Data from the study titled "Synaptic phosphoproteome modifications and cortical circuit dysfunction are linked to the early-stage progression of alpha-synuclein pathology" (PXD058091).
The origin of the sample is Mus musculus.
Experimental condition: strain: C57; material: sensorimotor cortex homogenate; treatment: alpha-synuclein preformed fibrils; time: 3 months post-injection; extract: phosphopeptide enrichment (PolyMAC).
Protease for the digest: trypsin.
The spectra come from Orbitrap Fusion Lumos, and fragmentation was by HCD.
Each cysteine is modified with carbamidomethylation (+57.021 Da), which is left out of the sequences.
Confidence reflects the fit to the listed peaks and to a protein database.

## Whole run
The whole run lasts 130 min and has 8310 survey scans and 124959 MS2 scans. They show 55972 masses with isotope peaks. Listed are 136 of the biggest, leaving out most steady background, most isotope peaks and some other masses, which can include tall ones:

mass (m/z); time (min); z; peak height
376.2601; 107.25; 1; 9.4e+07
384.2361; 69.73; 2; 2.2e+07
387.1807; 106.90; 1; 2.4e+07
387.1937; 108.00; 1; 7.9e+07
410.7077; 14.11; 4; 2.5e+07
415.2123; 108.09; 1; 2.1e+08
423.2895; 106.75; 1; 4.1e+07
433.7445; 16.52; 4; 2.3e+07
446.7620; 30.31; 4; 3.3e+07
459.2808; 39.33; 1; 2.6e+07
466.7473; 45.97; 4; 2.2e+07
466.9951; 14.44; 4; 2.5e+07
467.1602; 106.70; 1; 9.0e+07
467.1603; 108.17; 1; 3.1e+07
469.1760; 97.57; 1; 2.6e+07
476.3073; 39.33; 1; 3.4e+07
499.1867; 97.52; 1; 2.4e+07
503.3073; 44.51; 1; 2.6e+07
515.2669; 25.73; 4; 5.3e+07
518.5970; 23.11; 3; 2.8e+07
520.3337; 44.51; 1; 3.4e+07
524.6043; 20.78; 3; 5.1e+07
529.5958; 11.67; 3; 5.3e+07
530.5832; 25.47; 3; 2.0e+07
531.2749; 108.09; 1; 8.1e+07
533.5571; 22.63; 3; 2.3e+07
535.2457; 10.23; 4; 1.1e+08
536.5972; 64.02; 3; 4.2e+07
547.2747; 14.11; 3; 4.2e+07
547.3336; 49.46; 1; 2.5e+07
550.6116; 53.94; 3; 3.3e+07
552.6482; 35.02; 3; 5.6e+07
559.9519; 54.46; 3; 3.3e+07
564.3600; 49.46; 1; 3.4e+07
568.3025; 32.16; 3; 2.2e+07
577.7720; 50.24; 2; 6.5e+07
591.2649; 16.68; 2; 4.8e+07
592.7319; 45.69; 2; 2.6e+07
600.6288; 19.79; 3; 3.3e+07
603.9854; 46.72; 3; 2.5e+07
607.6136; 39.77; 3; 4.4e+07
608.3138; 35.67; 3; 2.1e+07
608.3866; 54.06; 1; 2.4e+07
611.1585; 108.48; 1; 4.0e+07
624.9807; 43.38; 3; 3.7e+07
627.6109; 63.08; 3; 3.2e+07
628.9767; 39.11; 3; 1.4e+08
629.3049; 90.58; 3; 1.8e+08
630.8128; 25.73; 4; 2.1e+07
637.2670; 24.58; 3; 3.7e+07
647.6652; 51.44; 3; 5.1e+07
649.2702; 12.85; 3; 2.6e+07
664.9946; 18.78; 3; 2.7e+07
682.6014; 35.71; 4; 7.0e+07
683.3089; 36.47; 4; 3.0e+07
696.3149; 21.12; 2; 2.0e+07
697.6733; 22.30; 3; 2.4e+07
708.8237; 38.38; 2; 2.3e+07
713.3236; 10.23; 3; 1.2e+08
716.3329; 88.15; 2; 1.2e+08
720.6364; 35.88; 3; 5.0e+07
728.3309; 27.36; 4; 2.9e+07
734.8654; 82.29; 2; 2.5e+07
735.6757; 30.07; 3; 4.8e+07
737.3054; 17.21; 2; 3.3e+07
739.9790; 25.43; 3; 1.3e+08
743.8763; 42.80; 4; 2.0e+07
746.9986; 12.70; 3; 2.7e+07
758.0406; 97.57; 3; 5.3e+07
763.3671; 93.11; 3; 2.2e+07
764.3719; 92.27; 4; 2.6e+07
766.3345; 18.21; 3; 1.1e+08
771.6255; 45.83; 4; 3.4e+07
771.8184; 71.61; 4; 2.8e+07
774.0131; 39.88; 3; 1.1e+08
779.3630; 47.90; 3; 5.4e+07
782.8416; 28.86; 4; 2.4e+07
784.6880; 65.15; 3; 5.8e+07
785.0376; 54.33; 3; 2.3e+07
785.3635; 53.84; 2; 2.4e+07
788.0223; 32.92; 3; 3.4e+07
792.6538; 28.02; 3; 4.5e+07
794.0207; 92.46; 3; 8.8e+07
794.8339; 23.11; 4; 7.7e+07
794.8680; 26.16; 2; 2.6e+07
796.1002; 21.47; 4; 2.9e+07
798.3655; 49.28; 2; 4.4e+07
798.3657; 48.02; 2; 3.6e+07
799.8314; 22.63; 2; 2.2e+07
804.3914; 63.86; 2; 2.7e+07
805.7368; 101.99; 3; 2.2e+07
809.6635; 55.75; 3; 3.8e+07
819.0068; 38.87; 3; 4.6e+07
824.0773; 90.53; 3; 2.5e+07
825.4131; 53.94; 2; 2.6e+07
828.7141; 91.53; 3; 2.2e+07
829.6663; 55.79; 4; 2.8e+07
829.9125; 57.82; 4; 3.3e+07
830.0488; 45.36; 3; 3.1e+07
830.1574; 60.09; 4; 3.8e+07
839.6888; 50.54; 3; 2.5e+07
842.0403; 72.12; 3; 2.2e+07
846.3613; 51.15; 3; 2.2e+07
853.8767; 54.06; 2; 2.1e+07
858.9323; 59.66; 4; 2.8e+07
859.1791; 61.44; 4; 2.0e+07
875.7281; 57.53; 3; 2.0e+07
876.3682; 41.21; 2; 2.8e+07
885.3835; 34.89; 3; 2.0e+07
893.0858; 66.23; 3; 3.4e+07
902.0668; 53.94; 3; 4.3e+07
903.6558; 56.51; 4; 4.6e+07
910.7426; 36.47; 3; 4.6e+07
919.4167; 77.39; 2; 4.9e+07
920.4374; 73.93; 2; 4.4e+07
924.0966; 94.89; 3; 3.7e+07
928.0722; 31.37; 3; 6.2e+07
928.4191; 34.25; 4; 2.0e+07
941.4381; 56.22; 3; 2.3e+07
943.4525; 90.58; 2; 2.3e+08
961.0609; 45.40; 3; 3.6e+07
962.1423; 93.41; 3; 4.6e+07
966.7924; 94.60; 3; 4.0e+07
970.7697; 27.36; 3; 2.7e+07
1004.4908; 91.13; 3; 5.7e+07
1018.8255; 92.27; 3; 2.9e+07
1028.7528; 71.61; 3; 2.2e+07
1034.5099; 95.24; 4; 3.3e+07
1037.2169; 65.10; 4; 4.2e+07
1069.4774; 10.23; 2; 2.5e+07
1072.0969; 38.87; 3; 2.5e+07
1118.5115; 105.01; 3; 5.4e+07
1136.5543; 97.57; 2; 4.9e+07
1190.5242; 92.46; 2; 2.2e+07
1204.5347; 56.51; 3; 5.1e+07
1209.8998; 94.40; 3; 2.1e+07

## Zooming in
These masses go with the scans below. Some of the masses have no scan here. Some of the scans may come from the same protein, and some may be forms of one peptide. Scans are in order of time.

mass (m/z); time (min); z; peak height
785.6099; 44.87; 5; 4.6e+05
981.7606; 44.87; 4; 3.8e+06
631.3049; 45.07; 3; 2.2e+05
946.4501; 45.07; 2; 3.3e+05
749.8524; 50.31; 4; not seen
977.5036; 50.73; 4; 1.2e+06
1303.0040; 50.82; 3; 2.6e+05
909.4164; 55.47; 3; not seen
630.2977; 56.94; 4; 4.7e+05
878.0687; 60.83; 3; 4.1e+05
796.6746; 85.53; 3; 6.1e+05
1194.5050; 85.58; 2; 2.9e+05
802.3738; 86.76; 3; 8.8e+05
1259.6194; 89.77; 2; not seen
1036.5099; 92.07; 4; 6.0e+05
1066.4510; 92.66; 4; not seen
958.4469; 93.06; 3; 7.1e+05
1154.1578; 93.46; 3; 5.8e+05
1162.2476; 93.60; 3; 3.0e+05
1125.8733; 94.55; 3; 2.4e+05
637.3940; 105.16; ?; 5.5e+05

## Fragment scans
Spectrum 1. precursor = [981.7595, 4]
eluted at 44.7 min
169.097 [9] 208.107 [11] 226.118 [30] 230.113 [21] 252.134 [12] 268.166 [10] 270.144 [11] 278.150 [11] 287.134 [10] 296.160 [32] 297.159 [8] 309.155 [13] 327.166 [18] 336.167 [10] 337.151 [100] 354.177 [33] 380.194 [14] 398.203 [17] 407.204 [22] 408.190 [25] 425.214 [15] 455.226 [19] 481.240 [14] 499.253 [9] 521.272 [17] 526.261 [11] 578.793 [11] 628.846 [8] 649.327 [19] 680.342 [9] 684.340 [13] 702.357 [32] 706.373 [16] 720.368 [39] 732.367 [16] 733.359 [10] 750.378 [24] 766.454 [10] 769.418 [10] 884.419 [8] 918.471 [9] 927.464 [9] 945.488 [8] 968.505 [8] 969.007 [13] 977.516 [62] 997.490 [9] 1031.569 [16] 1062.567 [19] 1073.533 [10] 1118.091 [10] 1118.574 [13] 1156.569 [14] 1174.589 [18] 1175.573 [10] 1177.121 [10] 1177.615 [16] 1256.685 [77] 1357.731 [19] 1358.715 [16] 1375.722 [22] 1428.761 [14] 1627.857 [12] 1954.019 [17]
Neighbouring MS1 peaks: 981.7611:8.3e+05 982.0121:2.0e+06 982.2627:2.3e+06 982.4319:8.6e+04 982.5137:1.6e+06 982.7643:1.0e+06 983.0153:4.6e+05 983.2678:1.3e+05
Peptide call: QPQAPPTPQQTPATQTQGLPTQAQATPQHQQQHLLK (0.90)
Protein: AP2-associated protein kinase 1 (Aak1, Q3UHJ0)
Assignments:
  169.097 AP internal
  208.107 b2-H2O
  226.118 b2
  230.113 QT internal
  252.134 TPA-H2O internal
  268.166 GLP internal
  270.144 TPA internal
  278.150 PPT-H2O internal
  287.134 TQG internal
  296.160 PPT internal
  309.155 TPQ-H2O internal
  327.166 TPQ internal
  336.167 b3-H2O
  337.151 b3-NH3
  354.177 b3
  398.203 QTPA internal
  407.204 b4-H2O
  408.190 b4-NH3
  425.214 b4
  455.226 TPQQ internal
  499.253 PATQT internal
  521.272 PPTPQ internal
  526.261 PTQAQ internal
  628.846 y10(2+)
  649.327 PPTPQQ internal
  702.357 b7-H2O
  706.373 y12-NH3(2+)
  720.368 b7
  766.454 y6
  927.464 b9-H2O
  968.505 y17-H2O(2+)
  969.007 y17-NH3(2+)
  977.516 y17(2+)
  1031.569 y8
  1062.567 y19(2+)
  1073.533 b10
  1118.091 y20-NH3(2+)
  1156.569 b11-H2O
  1174.589 b11
  1177.121 y21(2+)
  1177.615 y21(2+) 13C
  1256.685 y10
  1357.731 y11
  1375.722 y25(2+)
  1428.761 y12
  1627.857 y14
  1954.019 y17

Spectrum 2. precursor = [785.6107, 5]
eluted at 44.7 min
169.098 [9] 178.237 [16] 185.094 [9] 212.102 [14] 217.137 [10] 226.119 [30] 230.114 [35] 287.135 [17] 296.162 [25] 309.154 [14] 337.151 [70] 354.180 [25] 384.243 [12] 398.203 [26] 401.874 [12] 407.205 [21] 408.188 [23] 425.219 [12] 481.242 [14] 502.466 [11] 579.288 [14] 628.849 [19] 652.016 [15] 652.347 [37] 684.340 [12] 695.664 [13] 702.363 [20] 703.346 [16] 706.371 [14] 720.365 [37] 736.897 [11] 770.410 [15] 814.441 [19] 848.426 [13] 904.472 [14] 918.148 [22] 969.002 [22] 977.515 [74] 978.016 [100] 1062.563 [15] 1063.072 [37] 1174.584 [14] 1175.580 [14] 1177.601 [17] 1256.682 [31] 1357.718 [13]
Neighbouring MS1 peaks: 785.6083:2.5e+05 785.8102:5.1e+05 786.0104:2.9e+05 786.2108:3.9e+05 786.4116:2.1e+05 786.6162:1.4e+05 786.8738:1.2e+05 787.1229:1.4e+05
Same neutral mass as scan 1, at another charge and at about the same time. The peaks in common include scan 1's b4, b7, b11, y10, y10(2+), y11, y17(2+) and y19(2+).
Peptide call: QPQAPPTPQQTPATQTQGLPTQAQATPQHQQQHLLK (0.90)
Protein: AP2-associated protein kinase 1 (Aak1, Q3UHJ0)
Assignments:
  169.098 AP internal
  212.102 QT-H2O internal
  226.119 b2
  230.114 QT internal
  287.135 TQG internal
  296.162 PPT internal
  337.151 b3-NH3
  354.180 b3
  398.203 QTPA internal
  407.205 b4-H2O
  408.188 b4-NH3
  425.219 b4
  628.849 y10(2+)
  652.016 y17(3+)
  702.363 b7-H2O
  703.346 b7-NH3
  706.371 y12-NH3(2+)
  720.365 b7
  770.410 y13-NH3(2+)
  814.441 y14(2+)
  969.002 y17-NH3(2+)
  977.515 y17(2+)
  978.016 y17(2+) 13C
  1062.563 y19(2+)
  1063.072 y19(2+) 13C
  1174.584 b11
  1175.580 b11 13C
  1256.682 y10
  1357.718 y11

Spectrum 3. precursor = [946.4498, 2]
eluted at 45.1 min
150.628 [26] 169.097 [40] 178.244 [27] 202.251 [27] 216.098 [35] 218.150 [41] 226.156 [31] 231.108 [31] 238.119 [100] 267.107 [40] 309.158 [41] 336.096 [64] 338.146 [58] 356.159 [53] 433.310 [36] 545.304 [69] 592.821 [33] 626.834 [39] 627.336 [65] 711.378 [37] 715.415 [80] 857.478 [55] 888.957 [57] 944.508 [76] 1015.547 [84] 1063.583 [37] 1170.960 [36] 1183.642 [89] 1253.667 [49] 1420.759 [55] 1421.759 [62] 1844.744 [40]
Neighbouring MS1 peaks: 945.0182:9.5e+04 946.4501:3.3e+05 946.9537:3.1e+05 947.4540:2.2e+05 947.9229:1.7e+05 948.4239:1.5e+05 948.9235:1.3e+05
Peptide call: QSSAPAS[+79.9663]PAASAAGLAGQAAK (0.98)
Protein: Calcium/calmodulin-dependent protein kinase II gamma (Camk2g, A0A286YCB8)
Assignments:
  169.097 AP internal
  216.098 b2
  218.150 y2
  336.096 PAS[+79.9663] internal
  356.159 b4-H2O
  545.304 y6
  626.834 y15-H3PO4(2+)
  715.415 y8
  857.478 y10
  944.508 y11
  1015.547 y12
  1183.642 y14
  1420.759 y17-H3PO4
  1421.759 y17-H3PO4 13C

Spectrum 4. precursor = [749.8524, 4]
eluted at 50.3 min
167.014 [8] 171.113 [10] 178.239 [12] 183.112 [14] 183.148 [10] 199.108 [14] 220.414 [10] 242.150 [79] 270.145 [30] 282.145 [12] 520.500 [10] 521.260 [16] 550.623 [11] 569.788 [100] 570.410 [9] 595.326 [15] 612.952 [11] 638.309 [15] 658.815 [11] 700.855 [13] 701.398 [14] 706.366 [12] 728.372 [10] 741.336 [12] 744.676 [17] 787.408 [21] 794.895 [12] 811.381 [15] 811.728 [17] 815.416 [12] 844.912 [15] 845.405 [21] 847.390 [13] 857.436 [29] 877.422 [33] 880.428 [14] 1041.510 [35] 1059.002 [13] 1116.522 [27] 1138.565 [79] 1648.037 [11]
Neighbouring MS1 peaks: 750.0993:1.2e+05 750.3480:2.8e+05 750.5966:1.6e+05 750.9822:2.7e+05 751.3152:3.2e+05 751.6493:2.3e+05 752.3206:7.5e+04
Peptide call: S[+79.9663]SLPTTVNGYHASGTPAHPPETAHMSLR (0.40) or SS[+79.9663]LPTTVNGYHASGTPAHPPETAHMSLR (0.35) or SSLPTT[+79.9663]VNGYHASGTPAHPPETAHMSLR (0.10) or SSLPT[+79.9663]TVNGYHASGTPAHPPETAHMSLR (0.05)
The doubt is over which residue is modified.
Protein: Growth arrest-specific protein 7 (Gas7, Q60780)
Assignments, assuming the first:
  270.145 b3-H3PO4
  521.260 y9(2+)
  569.788 y10(2+)
  638.309 y11(2+)
  815.416 y7
  844.912 y16(2+)
  880.428 y17(2+)
  1041.510 y9
  1059.002 y20(2+)
  1138.565 y10

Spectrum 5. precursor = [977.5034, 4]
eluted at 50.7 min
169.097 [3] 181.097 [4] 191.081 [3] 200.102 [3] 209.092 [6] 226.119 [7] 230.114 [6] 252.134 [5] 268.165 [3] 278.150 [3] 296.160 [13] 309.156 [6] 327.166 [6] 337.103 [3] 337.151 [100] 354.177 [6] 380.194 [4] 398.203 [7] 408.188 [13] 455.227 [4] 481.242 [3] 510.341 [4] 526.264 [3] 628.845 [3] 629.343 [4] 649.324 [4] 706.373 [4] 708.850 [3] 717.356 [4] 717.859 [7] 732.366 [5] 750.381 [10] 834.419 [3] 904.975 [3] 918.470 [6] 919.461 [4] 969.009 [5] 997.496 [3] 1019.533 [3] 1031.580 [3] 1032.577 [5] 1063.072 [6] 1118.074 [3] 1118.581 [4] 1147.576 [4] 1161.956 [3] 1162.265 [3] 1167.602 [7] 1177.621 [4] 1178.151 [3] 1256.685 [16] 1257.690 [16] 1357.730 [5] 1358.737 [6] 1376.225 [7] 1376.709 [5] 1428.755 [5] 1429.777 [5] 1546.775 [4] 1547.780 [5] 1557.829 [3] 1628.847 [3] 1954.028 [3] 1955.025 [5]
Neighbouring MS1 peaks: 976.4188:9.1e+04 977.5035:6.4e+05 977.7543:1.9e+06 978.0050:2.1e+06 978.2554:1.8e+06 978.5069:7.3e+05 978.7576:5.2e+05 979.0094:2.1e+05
Relative to scan 1, the neutral mass is about 17.02 Da lighter. Recurring here: that scan's y8, y10, y10(2+), y11, y12 and y17. Shifted by that mass: scan 1's b2 to 209.092, b3 to 337.151, b4 to 408.188.
Peptide call: [-17.0265]-QPQAPPTPQQTPATQTQGLPTQAQATPQHQQQHLLK (0.90)
Protein: AP2-associated protein kinase 1 (Aak1, Q3UHJ0)
Assignments:
  169.097 AP internal
  181.097 a2
  191.081 b2-H2O
  200.102 QA internal
  209.092 b2
  226.119 PQ internal
  230.114 QT internal
  268.165 GLP internal
  278.150 PPT-H2O internal
  296.160 PPT internal
  309.156 a3
  327.166 TPQ internal
  337.151 b3
  354.177 PQQ internal
  380.194 a4
  398.203 QTPA internal
  408.188 b4
  455.227 TPQQ internal
  510.341 y4
  526.264 PTQAQ internal
  628.845 y10(2+)
  629.343 y10(2+) 13C
  706.373 y12-NH3(2+)
  969.009 y17-NH3(2+)
  1031.580 y8
  1118.074 y20-NH3(2+)
  1118.581 y20-NH3(2+) 13C
  1256.685 y10
  1257.690 y10 13C
  1357.730 y11
  1358.737 y11 13C
  1428.755 y12
  1954.028 y17
  1955.025 y17 13C

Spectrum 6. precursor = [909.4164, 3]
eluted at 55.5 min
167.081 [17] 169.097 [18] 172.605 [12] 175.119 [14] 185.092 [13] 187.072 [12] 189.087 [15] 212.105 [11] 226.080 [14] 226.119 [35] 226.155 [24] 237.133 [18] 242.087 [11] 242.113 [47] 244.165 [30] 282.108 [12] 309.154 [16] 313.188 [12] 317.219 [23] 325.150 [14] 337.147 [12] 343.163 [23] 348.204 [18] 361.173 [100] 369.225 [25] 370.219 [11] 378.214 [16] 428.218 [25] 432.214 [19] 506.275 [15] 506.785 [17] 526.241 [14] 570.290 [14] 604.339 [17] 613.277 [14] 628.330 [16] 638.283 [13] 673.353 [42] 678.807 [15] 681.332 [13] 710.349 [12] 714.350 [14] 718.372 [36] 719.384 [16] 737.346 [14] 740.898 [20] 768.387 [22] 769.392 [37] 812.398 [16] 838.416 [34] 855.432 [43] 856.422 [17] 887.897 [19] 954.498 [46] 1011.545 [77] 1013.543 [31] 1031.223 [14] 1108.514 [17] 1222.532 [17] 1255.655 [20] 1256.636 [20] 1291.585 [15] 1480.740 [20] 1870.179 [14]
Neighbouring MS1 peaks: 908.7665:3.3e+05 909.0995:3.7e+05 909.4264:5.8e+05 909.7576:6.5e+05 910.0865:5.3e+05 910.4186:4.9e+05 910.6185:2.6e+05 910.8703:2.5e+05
Peptide call: KS[+79.9663]SSS[+79.9663]VHLMEPQTTVVHNATDGIK (0.20) or KS[+79.9663]SS[+79.9663]SVHLMEPQTTVVHNATDGIK (0.15) or KS[+79.9663]S[+79.9663]SSVHLMEPQTTVVHNATDGIK (0.15) or KSSS[+79.9663]S[+79.9663]VHLMEPQTTVVHNATDGIK (0.15)
The doubt is over which residue is modified.
Protein: Calcium/calmodulin-dependent protein kinase II gamma (Camk2g, A0A286YCB8), if the peptide is right
Assignments, assuming the first:
  317.219 y3
  428.218 y8(2+)
  628.330 y12(2+)
  718.372 y7
  740.898 y14(2+)
  838.416 y8-NH3
  855.432 y8
  954.498 y9
  1255.655 y12

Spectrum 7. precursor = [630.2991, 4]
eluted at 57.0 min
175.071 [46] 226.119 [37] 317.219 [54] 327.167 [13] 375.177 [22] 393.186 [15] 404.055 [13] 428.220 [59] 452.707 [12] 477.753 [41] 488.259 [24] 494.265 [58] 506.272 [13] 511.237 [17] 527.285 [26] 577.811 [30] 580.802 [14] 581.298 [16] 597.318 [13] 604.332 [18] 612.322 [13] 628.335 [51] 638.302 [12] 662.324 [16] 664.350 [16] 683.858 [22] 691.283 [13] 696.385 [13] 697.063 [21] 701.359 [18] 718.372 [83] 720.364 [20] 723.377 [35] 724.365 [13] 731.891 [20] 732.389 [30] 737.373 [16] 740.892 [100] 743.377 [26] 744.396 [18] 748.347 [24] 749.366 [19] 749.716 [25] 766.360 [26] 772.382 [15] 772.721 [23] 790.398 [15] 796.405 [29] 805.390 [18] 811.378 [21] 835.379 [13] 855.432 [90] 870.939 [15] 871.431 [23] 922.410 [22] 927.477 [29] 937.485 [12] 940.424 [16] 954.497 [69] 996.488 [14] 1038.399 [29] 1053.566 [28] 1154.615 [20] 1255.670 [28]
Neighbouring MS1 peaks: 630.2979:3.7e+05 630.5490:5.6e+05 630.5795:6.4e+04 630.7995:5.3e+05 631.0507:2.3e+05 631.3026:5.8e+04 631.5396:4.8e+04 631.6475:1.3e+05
Peptide call: SSSS[+79.9663]VHLMEPQTTVVHNATDGIK (0.50) or SSS[+79.9663]SVHLMEPQTTVVHNATDGIK (0.40) or SS[+79.9663]SSVHLMEPQTTVVHNATDGIK (0.05)
The doubt is over which residue is modified.
Protein: Calcium/calmodulin-dependent protein kinase II gamma (Camk2g, A0A286YCB8)
Assignments, assuming the first:
  175.071 b2
  226.119 PQ internal
  317.219 y3
  327.167 PQT internal
  428.220 y8(2+)
  477.753 y9(2+)
  494.265 y14(3+)
  511.237 HLME internal
  527.285 y10(2+)
  577.811 y11(2+)
  604.332 y6
  628.335 y12(2+)
  683.858 y13-NH3(2+)
  718.372 y7
  731.891 y14-H2O(2+)
  732.389 y14-H2O(2+) 13C
  740.892 y14(2+)
  796.405 y15-H2O(2+)
  811.378 b8-H3PO4
  855.432 y8
  870.939 y16(2+)
  927.477 y17(2+)
  937.485 y9-NH3
  940.424 b9-H3PO4
  954.497 y9
  1038.399 b9
  1053.566 y10
  1154.615 y11
  1255.670 y12

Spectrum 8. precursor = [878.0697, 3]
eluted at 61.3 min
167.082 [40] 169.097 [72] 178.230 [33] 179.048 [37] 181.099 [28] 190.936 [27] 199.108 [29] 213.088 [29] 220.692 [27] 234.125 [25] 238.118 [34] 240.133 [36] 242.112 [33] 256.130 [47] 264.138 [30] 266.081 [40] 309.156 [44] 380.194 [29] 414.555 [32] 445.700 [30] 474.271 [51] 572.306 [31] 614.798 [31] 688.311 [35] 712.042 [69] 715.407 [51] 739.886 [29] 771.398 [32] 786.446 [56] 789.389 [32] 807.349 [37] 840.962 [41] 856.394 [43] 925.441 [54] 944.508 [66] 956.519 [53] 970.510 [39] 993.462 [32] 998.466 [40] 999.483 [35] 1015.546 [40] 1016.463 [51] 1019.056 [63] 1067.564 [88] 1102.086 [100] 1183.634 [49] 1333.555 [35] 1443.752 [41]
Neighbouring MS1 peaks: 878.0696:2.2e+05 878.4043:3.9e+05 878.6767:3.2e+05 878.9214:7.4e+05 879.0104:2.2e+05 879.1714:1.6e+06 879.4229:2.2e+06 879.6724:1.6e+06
Peptide call: NFSVGRQSS[+79.9663]APAS[+79.9663]PAASAAGLAGQAAK (0.40) or NFSVGRQS[+79.9663]S[+79.9663]APASPAASAAGLAGQAAK (0.15) or NFSVGRQS[+79.9663]SAPAS[+79.9663]PAASAAGLAGQAAK (0.15) or NFS[+79.9663]VGRQSS[+79.9663]APASPAASAAGLAGQAAK (0.05)
The doubt is over which residue is modified.
Protein: Calcium/calmodulin-dependent protein kinase II gamma (Camk2g, A0A286YCB8), if the peptide is right
Assignments, assuming the first:
  234.125 a2
  474.271 y5
  715.407 y8
  771.398 b7-H2O
  786.446 y9
  789.389 b7
  944.508 y11
  1015.546 y12
  1183.634 y14

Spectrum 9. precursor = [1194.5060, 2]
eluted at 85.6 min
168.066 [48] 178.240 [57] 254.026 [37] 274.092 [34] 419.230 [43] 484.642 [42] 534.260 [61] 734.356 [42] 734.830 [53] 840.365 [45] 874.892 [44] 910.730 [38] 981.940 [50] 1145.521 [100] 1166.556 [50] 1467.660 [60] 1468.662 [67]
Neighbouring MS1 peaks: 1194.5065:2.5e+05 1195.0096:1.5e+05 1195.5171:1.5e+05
Peptide call: [+42.0106]-AVDTLS[+79.9663]PDWDFDRVDDGSQK (0.90)
Protein: WASH complex subunit 4 (Washc4, Q3UMB9)
Assignments:
  419.230 y4
  534.260 y5
  840.365 y14(2+)
  874.892 y15-H3PO4(2+)
  981.940 y17-H3PO4(2+)
  1145.521 precursor-H3PO4(2+)
  1166.556 y10
  1467.660 y12
  1468.662 y12 13C

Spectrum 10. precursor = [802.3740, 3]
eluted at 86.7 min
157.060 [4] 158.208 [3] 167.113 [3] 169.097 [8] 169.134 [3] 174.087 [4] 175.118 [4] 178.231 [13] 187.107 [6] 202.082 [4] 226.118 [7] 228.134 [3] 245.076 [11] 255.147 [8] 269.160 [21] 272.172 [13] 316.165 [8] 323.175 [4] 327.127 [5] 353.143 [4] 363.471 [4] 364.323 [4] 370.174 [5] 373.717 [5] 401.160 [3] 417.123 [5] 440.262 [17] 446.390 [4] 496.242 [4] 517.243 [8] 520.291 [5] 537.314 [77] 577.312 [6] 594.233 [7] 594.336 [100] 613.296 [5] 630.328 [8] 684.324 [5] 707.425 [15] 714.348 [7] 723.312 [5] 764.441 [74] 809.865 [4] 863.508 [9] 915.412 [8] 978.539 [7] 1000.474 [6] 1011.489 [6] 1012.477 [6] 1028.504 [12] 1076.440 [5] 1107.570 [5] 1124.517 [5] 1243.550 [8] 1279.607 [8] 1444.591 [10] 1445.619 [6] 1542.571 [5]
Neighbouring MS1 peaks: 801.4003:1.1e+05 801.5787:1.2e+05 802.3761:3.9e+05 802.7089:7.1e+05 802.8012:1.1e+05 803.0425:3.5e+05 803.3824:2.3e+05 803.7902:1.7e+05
Peptide call: NSPAFLS[+79.9663]TDLGDEDVGLGPPAPR (0.60) or NSPAFLST[+79.9663]DLGDEDVGLGPPAPR (0.35)
The doubt is over which residue is modified.
Protein: SH3 and multiple ankyrin repeat domains protein 2 (Shank2, Q80Z38)
Assignments, assuming the first:
  169.097 PA internal
  174.087 a2
  175.118 y1
  202.082 b2
  228.134 GLG internal
  245.076 DE internal
  255.147 y2-NH3
  269.160 y5(2+)
  272.172 y2
  316.165 PAF internal
  353.143 b4-NH3
  370.174 b4
  417.123 GDED internal
  440.262 y4
  517.243 b5
  520.291 y5-NH3
  537.314 y5
  577.312 y6-NH3
  594.336 y6
  613.296 b6-NH3
  630.328 b6
  707.425 y7
  764.441 y8
  863.508 y9
  915.412 b9-H3PO4
  978.539 y10
  1028.504 b10-H3PO4
  1107.570 y11

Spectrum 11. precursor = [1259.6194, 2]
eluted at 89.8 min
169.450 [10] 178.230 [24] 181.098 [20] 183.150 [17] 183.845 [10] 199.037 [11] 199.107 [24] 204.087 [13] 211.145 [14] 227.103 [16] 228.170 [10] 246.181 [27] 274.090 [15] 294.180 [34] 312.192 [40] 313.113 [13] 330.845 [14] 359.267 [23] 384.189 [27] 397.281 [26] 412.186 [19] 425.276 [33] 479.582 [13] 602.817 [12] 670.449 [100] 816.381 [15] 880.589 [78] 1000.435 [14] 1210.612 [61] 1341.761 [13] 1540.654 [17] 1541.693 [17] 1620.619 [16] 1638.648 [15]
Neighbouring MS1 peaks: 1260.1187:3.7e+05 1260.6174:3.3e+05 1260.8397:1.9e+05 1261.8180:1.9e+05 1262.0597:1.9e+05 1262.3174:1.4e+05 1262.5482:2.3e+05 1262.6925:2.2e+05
Peptide call: [-17.0265]-QSNVEDS[+79.9663]PEKTCSIPIPTIIVK (0.70) or [-17.0265]-QSNVEDSPEKT[+79.9663]CSIPIPTIIVK (0.10) or [-17.0265]-QSNVEDSPEKTCS[+79.9663]IPIPTIIVK (0.05)
The doubt is over which residue is modified.
Protein: SH3 and multiple ankyrin repeat domains protein 2 (Shank2, Q80Z38)
Assignments, assuming the first:
  181.098 PT-H2O internal
  183.150 IP-CO internal
  199.107 PT internal
  211.145 IP internal
  227.103 PE internal
  228.170 y2-H2O
  246.181 y2
  294.180 IPT-H2O internal
  312.192 IPT internal
  313.113 b3
  359.267 y3
  384.189 a4
  412.186 b4
  425.276 IPTI internal
  670.449 y6
  880.589 y8
  1210.612 precursor-H3PO4(2+)
  1341.761 y12
  1540.654 b14-H3PO4
  1620.619 b14-H2O
  1638.648 b14

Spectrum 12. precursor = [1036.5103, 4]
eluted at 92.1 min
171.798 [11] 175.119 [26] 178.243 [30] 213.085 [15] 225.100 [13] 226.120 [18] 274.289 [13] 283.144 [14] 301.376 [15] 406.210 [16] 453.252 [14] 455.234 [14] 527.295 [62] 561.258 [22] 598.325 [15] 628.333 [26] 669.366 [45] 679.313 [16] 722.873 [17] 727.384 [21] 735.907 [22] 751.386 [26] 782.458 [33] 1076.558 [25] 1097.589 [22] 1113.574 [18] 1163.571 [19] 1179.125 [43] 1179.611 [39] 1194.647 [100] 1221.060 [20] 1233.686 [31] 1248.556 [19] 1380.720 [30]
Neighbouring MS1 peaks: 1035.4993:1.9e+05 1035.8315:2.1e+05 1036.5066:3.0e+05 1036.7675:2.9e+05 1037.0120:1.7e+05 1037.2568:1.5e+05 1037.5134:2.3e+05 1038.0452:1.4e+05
Peptide call: SS[+79.9663]PPRPQPPPPLLGTVSSPSSS[+79.9663]PTHLWPSEVIAAPPSAR selected as M+1 (0.20) or SS[+79.9663]PPRPQPPPPLLGTVSS[+79.9663]PSSSPTHLWPSEVIAAPPSAR selected as M+1 (0.15) or S[+79.9663]SPPRPQPPPPLLGTVSSPSSS[+79.9663]PTHLWPSEVIAAPPSAR selected as M+1 (0.10) or S[+79.9663]SPPRPQPPPPLLGTVSS[+79.9663]PSSSPTHLWPSEVIAAPPSAR selected as M+1 (0.10)
The doubt is over which residue is modified.
Protein: Protein FAM117B (Fam117b, Q3U3E2), if the peptide is right
Assignments, assuming the first:
  175.119 y1
  226.120 PQ internal
  527.295 y5
  561.258 b10(2+)
  598.325 y6
  669.366 y7
  722.873 b13(2+)
  751.386 b14(2+)
  782.458 y8
  1097.589 y11
  1194.647 y12
  1221.060 y23(2+)
  1233.686 b12-H3PO4
  1380.720 y13

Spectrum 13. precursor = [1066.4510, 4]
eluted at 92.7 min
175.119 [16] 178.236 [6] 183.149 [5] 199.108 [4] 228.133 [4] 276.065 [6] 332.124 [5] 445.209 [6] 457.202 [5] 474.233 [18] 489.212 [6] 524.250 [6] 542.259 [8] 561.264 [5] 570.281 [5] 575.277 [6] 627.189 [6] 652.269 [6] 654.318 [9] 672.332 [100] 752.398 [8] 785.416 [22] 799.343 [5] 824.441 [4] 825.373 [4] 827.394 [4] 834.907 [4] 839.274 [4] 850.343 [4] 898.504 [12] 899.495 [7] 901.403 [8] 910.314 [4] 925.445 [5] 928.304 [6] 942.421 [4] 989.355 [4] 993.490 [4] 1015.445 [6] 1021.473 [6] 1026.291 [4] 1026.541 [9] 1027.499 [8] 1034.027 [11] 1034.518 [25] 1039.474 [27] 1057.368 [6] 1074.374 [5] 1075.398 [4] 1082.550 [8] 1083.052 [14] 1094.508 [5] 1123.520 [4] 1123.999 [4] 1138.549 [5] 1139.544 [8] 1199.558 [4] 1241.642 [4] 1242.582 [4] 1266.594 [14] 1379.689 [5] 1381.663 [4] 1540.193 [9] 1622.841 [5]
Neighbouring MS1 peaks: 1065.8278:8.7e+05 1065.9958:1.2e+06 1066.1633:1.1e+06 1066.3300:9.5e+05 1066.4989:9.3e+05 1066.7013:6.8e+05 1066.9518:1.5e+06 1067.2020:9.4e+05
Peptide call: DCFPYNNYPDS[+79.9663]DDDTEAPPPYSPIGDDVQLLPTPSDR (0.40) or DCFPYNNYPDSDDDT[+79.9663]EAPPPYSPIGDDVQLLPTPSDR (0.20) or DCFPYNNY[+79.9663]PDSDDDTEAPPPYSPIGDDVQLLPTPSDR (0.15) or DCFPY[+79.9663]NNYPDSDDDTEAPPPYSPIGDDVQLLPTPSDR (0.10)
The doubt is over which residue is modified.
Protein: Rho GTPase-activating protein 5 (Arhgap5, P97393)
Assignments, assuming the first:
  175.119 y1
  199.108 PT internal
  228.133 VQ internal
  276.065 b2
  445.209 PPYS internal
  457.202 y4-NH3
  474.233 y4
  489.212 PYNN internal
  542.259 PPPYS internal
  575.277 y5
  652.269 PYNNY internal
  654.318 y6-H2O
  672.332 y6
  785.416 y7
  898.504 y8
  1034.027 y19(2+)
  1057.368 b8-NH3
  1082.550 y20(2+)
  1083.052 y20(2+) 13C
  1622.841 y15

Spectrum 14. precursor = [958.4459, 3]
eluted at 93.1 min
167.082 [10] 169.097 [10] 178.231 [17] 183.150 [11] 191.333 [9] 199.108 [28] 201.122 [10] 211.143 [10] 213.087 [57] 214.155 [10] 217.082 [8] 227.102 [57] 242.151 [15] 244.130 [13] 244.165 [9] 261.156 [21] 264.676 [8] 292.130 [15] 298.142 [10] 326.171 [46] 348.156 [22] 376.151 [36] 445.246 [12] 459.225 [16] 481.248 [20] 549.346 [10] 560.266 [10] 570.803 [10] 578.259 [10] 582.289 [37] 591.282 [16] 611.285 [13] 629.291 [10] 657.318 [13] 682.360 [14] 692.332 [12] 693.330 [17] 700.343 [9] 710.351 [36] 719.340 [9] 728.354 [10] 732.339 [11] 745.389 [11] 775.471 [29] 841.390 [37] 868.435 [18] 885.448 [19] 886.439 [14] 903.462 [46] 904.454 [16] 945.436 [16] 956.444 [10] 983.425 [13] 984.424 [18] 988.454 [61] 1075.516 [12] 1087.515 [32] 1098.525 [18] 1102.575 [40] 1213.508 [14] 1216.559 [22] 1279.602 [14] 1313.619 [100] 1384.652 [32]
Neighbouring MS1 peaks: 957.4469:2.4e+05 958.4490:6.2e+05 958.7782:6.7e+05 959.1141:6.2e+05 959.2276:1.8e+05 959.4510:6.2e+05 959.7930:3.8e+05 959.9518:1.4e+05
Peptide call: QLAYS[+79.9663]TVGTPDYIAPEVFMQTGYNK (0.65) or QLAYST[+79.9663]VGTPDYIAPEVFMQTGYNK (0.20) or QLAYSTVGT[+79.9663]PDYIAPEVFMQTGYNK (0.10)
The doubt is over which residue is modified.
Protein: Serine/threonine-protein kinase 38-like (Stk38l, Q7TSE6)
Assignments, assuming the first:
  169.097 AP internal
  199.108 TP internal
  201.122 TV internal
  213.087 PD internal
  214.155 a2
  227.102 PE internal
  242.151 b2
  244.130 y2-NH3
  261.156 y2
  298.142 APE internal
  326.171 PEV internal
  376.151 PDY internal
  445.246 YIAP internal
  459.225 b4-NH3
  481.248 y4
  582.289 y5
  657.318 y11(2+)
  692.332 y6-H2O
  693.330 y6-NH3
  710.351 y6
  732.339 PEVFMQ internal
  745.389 b7-H3PO4
  841.390 y7
  903.462 b9-H3PO4
  983.425 b9-H2O
  984.424 b9-NH3
  988.454 y8
  1087.515 y9
  1213.508 b11
  1216.559 y10
  1313.619 y11
  1384.652 y12

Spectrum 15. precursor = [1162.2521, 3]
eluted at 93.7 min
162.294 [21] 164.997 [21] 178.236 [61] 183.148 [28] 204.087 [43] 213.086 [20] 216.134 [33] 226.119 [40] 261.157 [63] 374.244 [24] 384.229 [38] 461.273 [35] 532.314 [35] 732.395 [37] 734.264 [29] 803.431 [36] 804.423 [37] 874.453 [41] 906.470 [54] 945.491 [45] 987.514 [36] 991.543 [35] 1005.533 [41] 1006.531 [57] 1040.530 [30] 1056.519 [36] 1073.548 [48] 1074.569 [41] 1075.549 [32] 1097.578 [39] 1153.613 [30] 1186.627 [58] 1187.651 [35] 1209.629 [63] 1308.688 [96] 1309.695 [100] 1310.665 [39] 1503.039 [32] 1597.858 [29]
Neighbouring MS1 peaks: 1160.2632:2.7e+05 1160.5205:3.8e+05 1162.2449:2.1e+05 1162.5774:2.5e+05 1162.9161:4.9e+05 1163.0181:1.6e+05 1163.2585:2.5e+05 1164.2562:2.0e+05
Peptide call: ILSDVTHS[+79.9663]AVFGVPASKS[+79.9663]TQLLQAAAAEASLNK (0.15) or ILS[+79.9663]DVTHSAVFGVPASKS[+79.9663]TQLLQAAAAEASLNK (0.15) or ILSDVTHS[+79.9663]AVFGVPASKST[+79.9663]QLLQAAAAEASLNK (0.10) or ILSDVT[+79.9663]HSAVFGVPASKS[+79.9663]TQLLQAAAAEASLNK (0.10)
The doubt is over which residue is modified.
Protein: AP2-associated protein kinase 1 (Aak1, Q3UHJ0), if the peptide is right
Assignments, assuming the first:
  216.134 SK internal
  261.157 y2
  374.244 y3
  461.273 y4
  532.314 y5
  732.395 y7
  803.431 y8
  874.453 y9
  906.470 b9-H3PO4
  945.491 y10
  1005.533 b10-H3PO4
  1056.519 y11-NH3
  1073.548 y11
  1186.627 y12
  1209.629 b12-H3PO4
  1308.688 b13-H3PO4
  1309.695 b13-H3PO4 13C
  1597.858 y16-H3PO4

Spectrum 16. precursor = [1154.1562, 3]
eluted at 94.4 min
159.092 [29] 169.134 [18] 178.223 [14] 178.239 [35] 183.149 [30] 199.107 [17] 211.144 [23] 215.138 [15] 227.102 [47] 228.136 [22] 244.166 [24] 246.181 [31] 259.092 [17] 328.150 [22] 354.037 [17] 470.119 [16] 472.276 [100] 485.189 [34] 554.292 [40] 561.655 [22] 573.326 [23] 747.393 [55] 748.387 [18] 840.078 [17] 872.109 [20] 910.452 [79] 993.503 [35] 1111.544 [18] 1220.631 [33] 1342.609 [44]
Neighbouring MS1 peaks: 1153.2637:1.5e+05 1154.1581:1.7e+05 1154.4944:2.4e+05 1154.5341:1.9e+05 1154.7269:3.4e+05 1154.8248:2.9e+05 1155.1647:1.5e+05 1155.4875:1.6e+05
Peptide call: IGFPETAEEELEEIAS[+79.9663]ENSDS[+79.9663]IYSSTPEVK (0.15) or IGFPETAEEELEEIASENS[+79.9663]DS[+79.9663]IYSSTPEVK (0.15) or IGFPETAEEELEEIAS[+79.9663]ENS[+79.9663]DSIYSSTPEVK (0.10) or IGFPET[+79.9663]AEEELEEIASENSDS[+79.9663]IYSSTPEVK (0.10)
The doubt is over which residue is modified.
Protein: Serine-threonine kinase receptor-associated protein (Strap, Q9Z1Z2), if the peptide is right
Assignments, assuming the first:
  246.181 y2
  328.150 PET internal
  472.276 y4
  573.326 y5
  747.393 y7
  910.452 y8

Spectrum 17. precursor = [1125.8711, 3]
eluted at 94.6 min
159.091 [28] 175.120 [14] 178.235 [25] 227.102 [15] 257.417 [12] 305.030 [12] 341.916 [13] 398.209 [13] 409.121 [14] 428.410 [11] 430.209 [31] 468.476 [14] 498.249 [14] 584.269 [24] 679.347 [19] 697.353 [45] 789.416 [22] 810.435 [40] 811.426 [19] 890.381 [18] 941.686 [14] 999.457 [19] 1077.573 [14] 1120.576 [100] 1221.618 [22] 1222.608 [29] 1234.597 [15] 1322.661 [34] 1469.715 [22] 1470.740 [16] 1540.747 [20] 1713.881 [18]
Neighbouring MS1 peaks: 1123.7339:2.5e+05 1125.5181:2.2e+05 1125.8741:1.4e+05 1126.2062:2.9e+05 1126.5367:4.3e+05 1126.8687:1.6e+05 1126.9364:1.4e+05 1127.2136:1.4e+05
Peptide call: LGGSAES[+79.9663]LIPGFQPTQGDAFTTPSFSAGTGLQR (0.50) or LGGS[+79.9663]AESLIPGFQPTQGDAFTTPSFSAGTGLQR (0.35)
The doubt is over which residue is modified.
Protein: a variant or close relative of AP2-associated protein kinase 1 (Aak1, Q3UHJ0)
Assignments, assuming the first:
  175.120 y1
  430.209 PGFQ internal
  584.269 b7-H3PO4
  697.353 b8-H3PO4
  789.416 y8
  810.435 b9-H3PO4
  1120.576 y11
  1221.618 y12
  1234.597 y24(2+)
  1322.661 y13
  1469.715 y14
  1540.747 y15

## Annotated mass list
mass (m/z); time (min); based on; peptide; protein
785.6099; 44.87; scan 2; QPQAPPTPQQTPATQTQGLPTQAQATPQHQQQHLLK; Aak1
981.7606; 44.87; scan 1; QPQAPPTPQQTPATQTQGLPTQAQATPQHQQQHLLK; Aak1
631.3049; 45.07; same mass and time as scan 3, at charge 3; QSSAPAS[+79.9663]PAASAAGLAGQAAK; Camk2g
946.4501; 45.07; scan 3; QSSAPAS[+79.9663]PAASAAGLAGQAAK; Camk2g
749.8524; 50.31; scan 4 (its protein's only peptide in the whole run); S[+79.9663]SLPTTVNGYHASGTPAHPPETAHMSLR (site uncertain); Gas7 (rests on one peptide)
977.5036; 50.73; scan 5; [-17.0265]-QPQAPPTPQQTPATQTQGLPTQAQATPQHQQQHLLK; Aak1
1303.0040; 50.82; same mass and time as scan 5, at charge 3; [-17.0265]-QPQAPPTPQQTPATQTQGLPTQAQATPQHQQQHLLK; Aak1
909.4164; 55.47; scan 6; KS[+79.9663]SSS[+79.9663]VHLMEPQTTVVHNATDGIK (only a guess); Camk2g, if the peptide is right
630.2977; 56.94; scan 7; SSSS[+79.9663]VHLMEPQTTVVHNATDGIK (site uncertain); Camk2g
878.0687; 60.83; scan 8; NFSVGRQSS[+79.9663]APAS[+79.9663]PAASAAGLAGQAAK (only a guess); Camk2g, if the peptide is right
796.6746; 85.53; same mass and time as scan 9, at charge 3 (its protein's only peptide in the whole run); [+42.0106]-AVDTLS[+79.9663]PDWDFDRVDDGSQK; Washc4 (rests on one peptide)
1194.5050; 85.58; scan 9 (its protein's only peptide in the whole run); [+42.0106]-AVDTLS[+79.9663]PDWDFDRVDDGSQK; Washc4 (rests on one peptide)
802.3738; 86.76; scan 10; NSPAFLS[+79.9663]TDLGDEDVGLGPPAPR (site uncertain); Shank2
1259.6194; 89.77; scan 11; [-17.0265]-QSNVEDS[+79.9663]PEKTCSIPIPTIIVK (site uncertain); Shank2
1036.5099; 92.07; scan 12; SS[+79.9663]PPRPQPPPPLLGTVSSPSSS[+79.9663]PTHLWPSEVIAAPPSAR selected as M+1 (only a guess); Fam117b, if the peptide is right
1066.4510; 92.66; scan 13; DCFPYNNYPDS[+79.9663]DDDTEAPPPYSPIGDDVQLLPTPSDR (site uncertain); Arhgap5
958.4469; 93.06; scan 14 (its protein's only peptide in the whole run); QLAYS[+79.9663]TVGTPDYIAPEVFMQTGYNK (site uncertain); Stk38l (rests on one peptide)
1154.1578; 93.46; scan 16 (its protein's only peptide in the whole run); IGFPETAEEELEEIAS[+79.9663]ENSDS[+79.9663]IYSSTPEVK (only a guess); Strap, if the peptide is right (rests on one peptide)
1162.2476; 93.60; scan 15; ILSDVTHS[+79.9663]AVFGVPASKS[+79.9663]TQLLQAAAAEASLNK (only a guess); Aak1, if the peptide is right
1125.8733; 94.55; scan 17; LGGSAES[+79.9663]LIPGFQPTQGDAFTTPSFSAGTGLQR (site uncertain); a variant or close relative of Aak1
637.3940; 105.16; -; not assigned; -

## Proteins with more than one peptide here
- Scans 1, 2, 5 and 17: 2 peptides of AP2-associated protein kinase 1 (Aak1, Q3UHJ0) or of its close relatives. Scan 15 may belong here too.
- Scans 3 and 7: 2 peptides of Calcium/calmodulin-dependent protein kinase II gamma (Camk2g, A0A286YCB8). These scans cover residues 125-145 and 161-183 of its 224 residues. Scans 6 and 8 may belong here too.
- Scans 10 and 11: 2 peptides of SH3 and multiple ankyrin repeat domains protein 2 (Shank2, Q80Z38). These scans cover residues 642-663 and 723-745 of its 1476 residues.